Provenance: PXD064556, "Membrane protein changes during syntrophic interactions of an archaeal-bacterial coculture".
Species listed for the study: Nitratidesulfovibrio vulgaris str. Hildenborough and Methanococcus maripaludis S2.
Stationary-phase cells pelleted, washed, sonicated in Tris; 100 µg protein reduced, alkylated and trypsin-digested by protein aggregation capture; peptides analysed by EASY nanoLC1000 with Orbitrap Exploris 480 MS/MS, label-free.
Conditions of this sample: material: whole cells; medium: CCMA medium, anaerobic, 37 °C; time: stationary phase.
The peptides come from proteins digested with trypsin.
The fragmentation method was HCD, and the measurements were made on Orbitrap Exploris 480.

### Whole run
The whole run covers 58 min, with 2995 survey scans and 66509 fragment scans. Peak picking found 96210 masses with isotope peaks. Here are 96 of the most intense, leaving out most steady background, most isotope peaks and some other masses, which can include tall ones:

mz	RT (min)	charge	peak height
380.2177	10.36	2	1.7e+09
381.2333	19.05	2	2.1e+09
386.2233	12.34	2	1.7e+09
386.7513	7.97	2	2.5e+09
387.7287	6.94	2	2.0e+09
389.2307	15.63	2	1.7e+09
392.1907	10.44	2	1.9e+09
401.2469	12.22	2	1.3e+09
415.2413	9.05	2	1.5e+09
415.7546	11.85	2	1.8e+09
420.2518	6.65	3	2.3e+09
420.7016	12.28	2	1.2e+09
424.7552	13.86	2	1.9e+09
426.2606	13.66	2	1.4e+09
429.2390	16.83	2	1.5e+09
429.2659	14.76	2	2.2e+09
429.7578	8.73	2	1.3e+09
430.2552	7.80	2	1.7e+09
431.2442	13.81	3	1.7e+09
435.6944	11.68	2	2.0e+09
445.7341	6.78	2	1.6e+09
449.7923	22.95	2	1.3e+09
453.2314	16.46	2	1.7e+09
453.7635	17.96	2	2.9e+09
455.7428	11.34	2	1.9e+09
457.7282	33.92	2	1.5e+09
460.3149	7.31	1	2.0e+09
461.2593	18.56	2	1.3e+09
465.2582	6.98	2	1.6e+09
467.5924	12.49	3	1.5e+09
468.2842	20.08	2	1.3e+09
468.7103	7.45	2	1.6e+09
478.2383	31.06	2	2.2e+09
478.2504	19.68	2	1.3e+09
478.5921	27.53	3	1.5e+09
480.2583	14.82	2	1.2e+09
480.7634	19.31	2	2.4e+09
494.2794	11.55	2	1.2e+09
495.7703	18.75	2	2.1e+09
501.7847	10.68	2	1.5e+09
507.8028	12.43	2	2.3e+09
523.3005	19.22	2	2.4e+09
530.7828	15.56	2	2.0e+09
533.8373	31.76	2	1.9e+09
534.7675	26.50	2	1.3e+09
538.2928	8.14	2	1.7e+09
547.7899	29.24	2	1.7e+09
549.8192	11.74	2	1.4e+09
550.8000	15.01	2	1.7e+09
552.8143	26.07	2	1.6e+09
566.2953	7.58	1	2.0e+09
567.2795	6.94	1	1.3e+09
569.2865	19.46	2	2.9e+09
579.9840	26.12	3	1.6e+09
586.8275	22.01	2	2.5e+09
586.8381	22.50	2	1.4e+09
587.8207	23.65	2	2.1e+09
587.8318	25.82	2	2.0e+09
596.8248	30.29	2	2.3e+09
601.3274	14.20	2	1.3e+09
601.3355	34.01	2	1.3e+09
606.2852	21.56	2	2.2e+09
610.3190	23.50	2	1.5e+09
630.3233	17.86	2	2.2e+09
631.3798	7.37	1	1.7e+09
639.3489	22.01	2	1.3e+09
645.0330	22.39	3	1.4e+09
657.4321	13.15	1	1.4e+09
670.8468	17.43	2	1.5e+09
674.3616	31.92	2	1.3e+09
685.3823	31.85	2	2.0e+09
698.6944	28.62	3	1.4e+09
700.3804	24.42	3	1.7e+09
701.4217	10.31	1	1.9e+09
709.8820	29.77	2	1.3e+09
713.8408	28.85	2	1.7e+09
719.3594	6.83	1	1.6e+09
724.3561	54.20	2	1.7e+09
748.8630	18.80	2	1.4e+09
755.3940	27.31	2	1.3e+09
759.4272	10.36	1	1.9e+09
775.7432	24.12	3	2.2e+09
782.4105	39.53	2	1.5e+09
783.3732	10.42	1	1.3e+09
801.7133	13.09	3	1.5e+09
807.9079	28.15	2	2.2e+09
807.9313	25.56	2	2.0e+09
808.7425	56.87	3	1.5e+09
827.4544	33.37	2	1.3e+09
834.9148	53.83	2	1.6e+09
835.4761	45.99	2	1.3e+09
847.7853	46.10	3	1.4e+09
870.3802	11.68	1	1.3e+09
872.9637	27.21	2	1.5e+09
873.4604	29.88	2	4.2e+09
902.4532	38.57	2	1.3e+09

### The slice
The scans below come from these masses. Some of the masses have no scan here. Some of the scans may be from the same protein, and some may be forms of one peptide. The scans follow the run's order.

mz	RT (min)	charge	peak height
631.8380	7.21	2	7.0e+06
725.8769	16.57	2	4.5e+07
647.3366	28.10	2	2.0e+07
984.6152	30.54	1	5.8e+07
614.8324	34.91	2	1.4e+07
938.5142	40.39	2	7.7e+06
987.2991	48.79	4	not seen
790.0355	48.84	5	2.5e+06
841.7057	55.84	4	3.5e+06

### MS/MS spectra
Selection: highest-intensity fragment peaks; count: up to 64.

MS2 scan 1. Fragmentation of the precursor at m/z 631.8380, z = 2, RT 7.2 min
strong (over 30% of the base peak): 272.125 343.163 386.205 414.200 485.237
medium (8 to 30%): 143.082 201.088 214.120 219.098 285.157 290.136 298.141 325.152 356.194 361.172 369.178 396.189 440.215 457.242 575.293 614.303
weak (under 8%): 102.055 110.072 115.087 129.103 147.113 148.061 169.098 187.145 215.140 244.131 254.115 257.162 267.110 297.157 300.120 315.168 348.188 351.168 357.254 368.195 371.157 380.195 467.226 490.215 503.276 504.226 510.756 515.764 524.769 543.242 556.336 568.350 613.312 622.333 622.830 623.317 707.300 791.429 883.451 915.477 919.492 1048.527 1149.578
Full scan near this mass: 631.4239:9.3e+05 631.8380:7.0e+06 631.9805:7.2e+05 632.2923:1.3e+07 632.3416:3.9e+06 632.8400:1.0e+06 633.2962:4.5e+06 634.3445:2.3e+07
Fragment annotation:
147.113 y1 +K
348.188 y3 +SN
791.429 y7
919.492 y8 +Q
1048.527 y9 +E
524.769 y9^2
1149.578 y10 +T
575.293 y10^2
215.140 b2 +IT
915.477 b8
129.103 y1-18
244.131 y2-17
515.764 y9-18^2
187.145 a2
622.830 precursor-18^2
623.317 precursor-17^2
102.055 E immonium
Peptide: ITEQTKVDSNK
How sure: highly likely, 90%
Alternatives: nothing close

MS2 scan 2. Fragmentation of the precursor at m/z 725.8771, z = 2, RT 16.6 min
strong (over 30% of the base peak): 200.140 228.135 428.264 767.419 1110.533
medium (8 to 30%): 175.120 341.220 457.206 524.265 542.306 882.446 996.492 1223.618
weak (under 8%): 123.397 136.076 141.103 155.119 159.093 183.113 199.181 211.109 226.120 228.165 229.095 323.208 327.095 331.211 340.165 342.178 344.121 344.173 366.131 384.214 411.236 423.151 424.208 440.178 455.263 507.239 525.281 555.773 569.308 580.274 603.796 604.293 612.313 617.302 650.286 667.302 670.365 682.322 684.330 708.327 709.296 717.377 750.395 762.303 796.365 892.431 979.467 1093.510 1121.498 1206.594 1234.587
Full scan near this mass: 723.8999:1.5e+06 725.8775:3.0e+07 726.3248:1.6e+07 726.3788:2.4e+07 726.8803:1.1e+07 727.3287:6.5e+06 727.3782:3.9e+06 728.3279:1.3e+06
Fragment annotation:
175.120 y1 +R
331.211 y3 +GV
428.264 y4 +P
542.306 y5 +N
670.365 y6 +Q
767.419 y7 +P
384.214 y7^2
882.446 y8 +D
996.492 y9 +N
1110.533 y10 +N
555.773 y10^2
1223.618 y11 +I
612.313 y11^2
228.135 b2 +NI
341.220 b3 +I
455.263 b4 +N
569.308 b5 +N
684.330 b6 +D
411.236 y4-17
525.281 y5-17
750.395 y7-17
979.467 y9-17
1093.510 y10-17
1206.594 y11-17
603.796 y11-17^2
211.109 b2-17
323.208 b3-18
667.302 b6-17
200.140 a2
226.120 internal-PQ
229.095 internal-NN
340.165 internal-PQN
342.178 internal-INN
344.121 internal-NND
457.206 internal-INND
604.293 y11-17^2 isotope
Peptide: NIINNDPQNPGVR
How sure: almost certain, 99%
Alternatives: nothing close

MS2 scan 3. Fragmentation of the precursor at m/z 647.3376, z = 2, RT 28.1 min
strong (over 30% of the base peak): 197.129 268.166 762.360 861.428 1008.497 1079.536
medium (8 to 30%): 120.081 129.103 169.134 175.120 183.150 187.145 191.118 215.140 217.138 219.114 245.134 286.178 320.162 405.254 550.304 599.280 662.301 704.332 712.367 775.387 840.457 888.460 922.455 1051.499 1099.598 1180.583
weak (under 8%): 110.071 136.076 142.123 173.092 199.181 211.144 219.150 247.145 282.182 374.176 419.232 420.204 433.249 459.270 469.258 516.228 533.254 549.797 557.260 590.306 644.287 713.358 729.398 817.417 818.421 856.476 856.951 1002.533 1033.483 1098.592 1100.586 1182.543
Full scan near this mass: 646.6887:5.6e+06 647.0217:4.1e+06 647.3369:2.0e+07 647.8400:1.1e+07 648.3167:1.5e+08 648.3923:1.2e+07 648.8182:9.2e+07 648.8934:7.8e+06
Fragment annotation:
175.120 y1 +R
459.270 y4 +NAV
590.306 y5 +M
762.360 y7 +DG
861.428 y8 +V
1008.497 y9 +F
1079.536 y10 +A
1180.583 y11 +T
215.140 b2 +IT
286.178 b3 +A
433.249 b4 +F
197.129 b2-18
268.166 b3-18
187.145 a2
405.254 a4
173.092 internal-TA
191.118 internal-AF-28
219.114 internal-AF
219.150 internal-FV-28
247.145 internal-FV
320.162 internal-TAF
419.232 internal-TAFV
120.081 F immonium
Peptide: ITAFVDGMNAVR
How sure: almost certain, 99%
Alternatives: nothing close
Looks chimeric with: TRPEDLKPLAIFHMNR, 3+, precursor 646.69. Ions: y3 420.204, y4 557.260, b5 599.280, y5 704.332, b6 712.367, y6 817.417, b7 840.457, y7 888.460, y9 1098.592

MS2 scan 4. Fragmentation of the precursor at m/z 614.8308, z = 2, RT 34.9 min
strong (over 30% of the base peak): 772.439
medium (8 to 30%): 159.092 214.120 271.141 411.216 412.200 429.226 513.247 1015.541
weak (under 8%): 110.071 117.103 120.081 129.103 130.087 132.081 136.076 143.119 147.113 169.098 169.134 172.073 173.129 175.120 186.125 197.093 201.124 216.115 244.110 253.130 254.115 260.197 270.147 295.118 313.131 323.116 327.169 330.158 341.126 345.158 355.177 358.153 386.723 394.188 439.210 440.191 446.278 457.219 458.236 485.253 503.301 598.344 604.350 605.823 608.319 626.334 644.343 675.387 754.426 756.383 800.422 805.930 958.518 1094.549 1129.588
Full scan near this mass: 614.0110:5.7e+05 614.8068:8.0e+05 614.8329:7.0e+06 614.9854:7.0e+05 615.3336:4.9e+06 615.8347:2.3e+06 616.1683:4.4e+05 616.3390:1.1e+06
Fragment annotation:
147.113 y1 +K
260.197 y2 +L
446.278 y3 +W
503.301 y4 +G
604.350 y5 +T
675.387 y6 +A
772.439 y7 +P
386.723 y7^2
958.518 y8 +W
1015.541 y9 +G
1129.588 y10 +N
214.120 b2 +VN
271.141 b3 +G
457.219 b4 +W
129.103 y1-18
130.087 y1-17
754.426 y7-18
197.093 b2-17
253.130 b3-18
254.115 b3-17
439.210 b4-18
440.191 b4-17
186.125 a2
429.226 a4
605.823 precursor-18^2
169.098 internal-PA
172.073 internal-NG
216.115 internal-GW-28
244.110 internal-GW
270.147 internal-PAT
327.169 internal-PATG
345.158 internal-TGW
355.177 internal-WPA
358.153 internal-NGW
412.200 internal-GWPA
513.247 internal-PATGW
626.334 internal-PATGWL
159.092 W immonium
Peptide: VNGWPATGWLK
How sure: almost certain, 99%
Alternatives: nothing close

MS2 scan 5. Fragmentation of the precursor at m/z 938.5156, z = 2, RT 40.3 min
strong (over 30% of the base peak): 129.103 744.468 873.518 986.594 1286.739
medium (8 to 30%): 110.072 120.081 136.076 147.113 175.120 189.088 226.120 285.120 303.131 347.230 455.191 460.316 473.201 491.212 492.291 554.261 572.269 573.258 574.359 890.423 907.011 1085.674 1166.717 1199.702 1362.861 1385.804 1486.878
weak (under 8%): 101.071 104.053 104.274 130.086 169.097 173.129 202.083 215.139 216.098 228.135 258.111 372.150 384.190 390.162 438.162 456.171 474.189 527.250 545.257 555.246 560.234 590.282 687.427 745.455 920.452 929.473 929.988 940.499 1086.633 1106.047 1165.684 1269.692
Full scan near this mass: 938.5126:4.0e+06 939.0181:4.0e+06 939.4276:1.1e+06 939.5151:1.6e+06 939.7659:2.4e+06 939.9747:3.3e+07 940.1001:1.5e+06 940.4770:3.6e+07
Fragment annotation:
147.113 y1 +K
347.230 y3 +SL
460.316 y4 +I
574.359 y5 +N
744.468 y7 +GL
873.518 y8 +E
986.594 y9 +I
1085.674 y10 +V
1199.702 y11 +N
1286.739 y12 +S
1385.804 y13 +V
189.088 b2 +ST
390.162 b4 +SN
491.212 b5 +T
590.282 b6 +V
890.423 b9 +SNV
129.103 y1-18
130.086 y1-17
258.111 b3-18
372.150 b4-18
473.201 b5-18
474.189 b5-17
572.269 b6-18
573.258 b6-17
929.988 precursor-17^2
202.083 internal-SN
216.098 internal-NT
228.135 internal-LN
285.120 internal-TSN-18
303.131 internal-TSN
Peptide: STSNTVSNVIEGLNISLK
How sure: almost certain, 99%
Alternatives: nothing close

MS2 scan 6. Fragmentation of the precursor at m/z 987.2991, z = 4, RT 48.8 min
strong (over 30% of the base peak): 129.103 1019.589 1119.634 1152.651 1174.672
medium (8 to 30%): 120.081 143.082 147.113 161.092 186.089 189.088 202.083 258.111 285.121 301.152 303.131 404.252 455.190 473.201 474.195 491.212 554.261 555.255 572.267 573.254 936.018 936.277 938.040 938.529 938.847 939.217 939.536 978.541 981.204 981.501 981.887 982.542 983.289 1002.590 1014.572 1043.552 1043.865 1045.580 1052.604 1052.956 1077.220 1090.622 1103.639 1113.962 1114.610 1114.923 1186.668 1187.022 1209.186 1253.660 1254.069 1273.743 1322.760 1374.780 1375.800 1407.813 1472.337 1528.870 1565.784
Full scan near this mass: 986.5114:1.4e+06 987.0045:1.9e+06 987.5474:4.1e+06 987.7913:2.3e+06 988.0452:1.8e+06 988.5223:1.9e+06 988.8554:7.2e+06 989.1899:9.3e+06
Against scan 5, this peptide measures about 2070.15 Da heavier. Shared peaks include scan 5's b2, b5 and y1.
Fragment annotation:
147.113 y1 +K
404.252 y3 +KE
1002.590 y8
1103.639 y9 +T
1174.672 y10 +A
1273.743 y11 +V
1374.780 y12 +T
938.040 y17^2
1209.186 y22^2
1322.760 y24^2 +NI
1407.813 y26^2 +GL
1472.337 y27^2 +E
981.887 y27^3
1528.870 y28^2 +I
1019.589 y28^3
1052.604 y29^3 +V
1090.622 y30^3 +N
1119.634 y31^3 +S
1152.651 y32^3 +V
189.088 b2 +ST
491.212 b5 +SNT
129.103 y1-18
978.541 y18-18^2
258.111 b3-18
473.201 b5-18
474.195 b5-17
572.267 b6-18
573.254 b6-17
161.092 a2
202.083 internal-SN
285.121 internal-TSN-18
301.152 internal-VSN
303.131 internal-TSN
Peptide: STSNTVSNVIEGLNISLKDVGTTQLTVATDIEKIKEK
How sure: highly likely, 90%
Alternatives: nothing close

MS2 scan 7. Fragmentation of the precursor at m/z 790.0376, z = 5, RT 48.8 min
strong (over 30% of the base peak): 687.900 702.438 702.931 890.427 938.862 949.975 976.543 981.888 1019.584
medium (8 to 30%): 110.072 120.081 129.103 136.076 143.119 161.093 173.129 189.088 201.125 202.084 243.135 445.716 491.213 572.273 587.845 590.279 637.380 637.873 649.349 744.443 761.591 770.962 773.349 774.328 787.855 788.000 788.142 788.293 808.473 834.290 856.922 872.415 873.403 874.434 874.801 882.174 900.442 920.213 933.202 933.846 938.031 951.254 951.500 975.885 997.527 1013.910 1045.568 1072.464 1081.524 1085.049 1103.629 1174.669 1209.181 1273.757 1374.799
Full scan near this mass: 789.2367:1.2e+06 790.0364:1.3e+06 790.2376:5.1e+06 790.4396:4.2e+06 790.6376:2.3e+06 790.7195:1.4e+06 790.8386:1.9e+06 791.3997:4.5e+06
Same neutral mass as scan 6, at another charge and at about the same time. The peaks in common include that scan's y9, y10, y11, y12, y17^2, y22^2, y27^3 and y28^3.
Fragment annotation:
1103.629 y9
1174.669 y10 +A
587.845 y10^2
1273.757 y11 +V
637.380 y11^2
1374.799 y12 +T
687.900 y12^2
744.443 y13^2 +L
808.473 y14^2 +Q
938.031 y17^2 +GTT
1209.181 y22^2
882.174 y24^3 +NI
938.862 y26^3 +GL
981.888 y27^3 +E
1019.584 y28^3 +I
189.088 b2 +ST
491.213 b5 +SNT
590.279 b6 +V
890.427 b9 +SNV
129.103 y1-18
572.273 b6-18
773.349 b8-18
774.328 b8-17
872.415 b9-18
873.403 b9-17
161.093 a2
173.129 internal-TV-28
201.125 internal-TV
202.084 internal-SN
243.135 internal-IE
Peptide: STSNTVSNVIEGLNISLKDVGTTQLTVATDIEKIKEK
How sure: highly likely, 90%
Alternatives: nothing close

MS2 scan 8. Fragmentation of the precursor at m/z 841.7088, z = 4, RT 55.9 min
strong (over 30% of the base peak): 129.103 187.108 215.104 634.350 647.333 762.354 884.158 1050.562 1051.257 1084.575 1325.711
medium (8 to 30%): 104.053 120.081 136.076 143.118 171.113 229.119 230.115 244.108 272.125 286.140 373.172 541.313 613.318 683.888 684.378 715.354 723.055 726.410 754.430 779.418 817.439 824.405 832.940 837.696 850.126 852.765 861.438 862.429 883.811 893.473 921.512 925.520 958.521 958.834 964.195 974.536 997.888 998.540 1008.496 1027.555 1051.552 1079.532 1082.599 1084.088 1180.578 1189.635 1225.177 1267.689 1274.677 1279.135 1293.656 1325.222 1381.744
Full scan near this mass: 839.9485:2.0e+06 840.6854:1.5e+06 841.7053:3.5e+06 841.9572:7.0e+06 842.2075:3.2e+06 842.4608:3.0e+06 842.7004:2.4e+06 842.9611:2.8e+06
Compared with scan 3, the neutral mass is about 2070.15 Da heavier. Shared peaks include scan 3's y7, y8, y9, y10 and y11.
Fragment annotation:
647.333 y6
762.354 y7 +D
861.438 y8 +V
1008.496 y9 +F
1079.532 y10 +A
1180.578 y11 +T
1293.656 y12 +I
1189.635 y21^2
1225.177 y22^2 +A
1274.677 y23^2 +V
850.126 y23^3
1325.222 y24^2 +T
883.811 y24^3
1381.744 y25^2 +L
921.512 y25^3
964.195 y26^3 +Q
997.888 y27^3 +T
1050.562 y29^3 +GT
215.104 b2 +DV
272.125 b3 +G
373.172 b4 +T
715.354 b7 +TQL
1027.555 b19-17^2
1084.088 b20-17^2
187.108 a2
143.118 internal-VA-28
171.113 internal-VA
229.119 internal-DI
230.115 internal-TQ
104.053 M immonium
120.081 F immonium
Peptide: DVGTTQLTVATDIEKIKEKITAFVDGMNAVR
How sure: almost certain, 99%
Alternatives: nothing close

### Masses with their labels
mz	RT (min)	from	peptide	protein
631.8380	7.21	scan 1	ITEQTKVDSNK	Flagellar hook-associated protein 2 (Q72DR6)
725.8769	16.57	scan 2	NIINNDPQNPGVR	Flagellar hook-associated protein 2 (Q72DR6)
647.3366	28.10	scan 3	ITAFVDGMNAVR	Flagellar hook-associated protein 2 (Q72DR6)
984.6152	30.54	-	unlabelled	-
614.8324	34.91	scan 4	VNGWPATGWLK	Flagellar hook-associated protein 2 (Q72DR6)
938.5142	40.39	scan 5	STSNTVSNVIEGLNISLK	Flagellar hook-associated protein 2 (Q72DR6)
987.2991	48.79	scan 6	STSNTVSNVIEGLNISLKDVGTTQLTVATDIEKIKEK	Flagellar hook-associated protein 2 (Q72DR6)
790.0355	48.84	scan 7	STSNTVSNVIEGLNISLKDVGTTQLTVATDIEKIKEK	Flagellar hook-associated protein 2 (Q72DR6)
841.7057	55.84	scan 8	DVGTTQLTVATDIEKIKEKITAFVDGMNAVR	Flagellar hook-associated protein 2 (Q72DR6)

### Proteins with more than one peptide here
- Scans 1, 2, 3, 4, 5, 6, 7 and 8: 7 peptides of Flagellar hook-associated protein 2 (DVU_0863, Q72DR6, Nitratidesulfovibrio vulgaris). These scans cover residues 160-172, 228-287 and 290-300 of its 575 residues.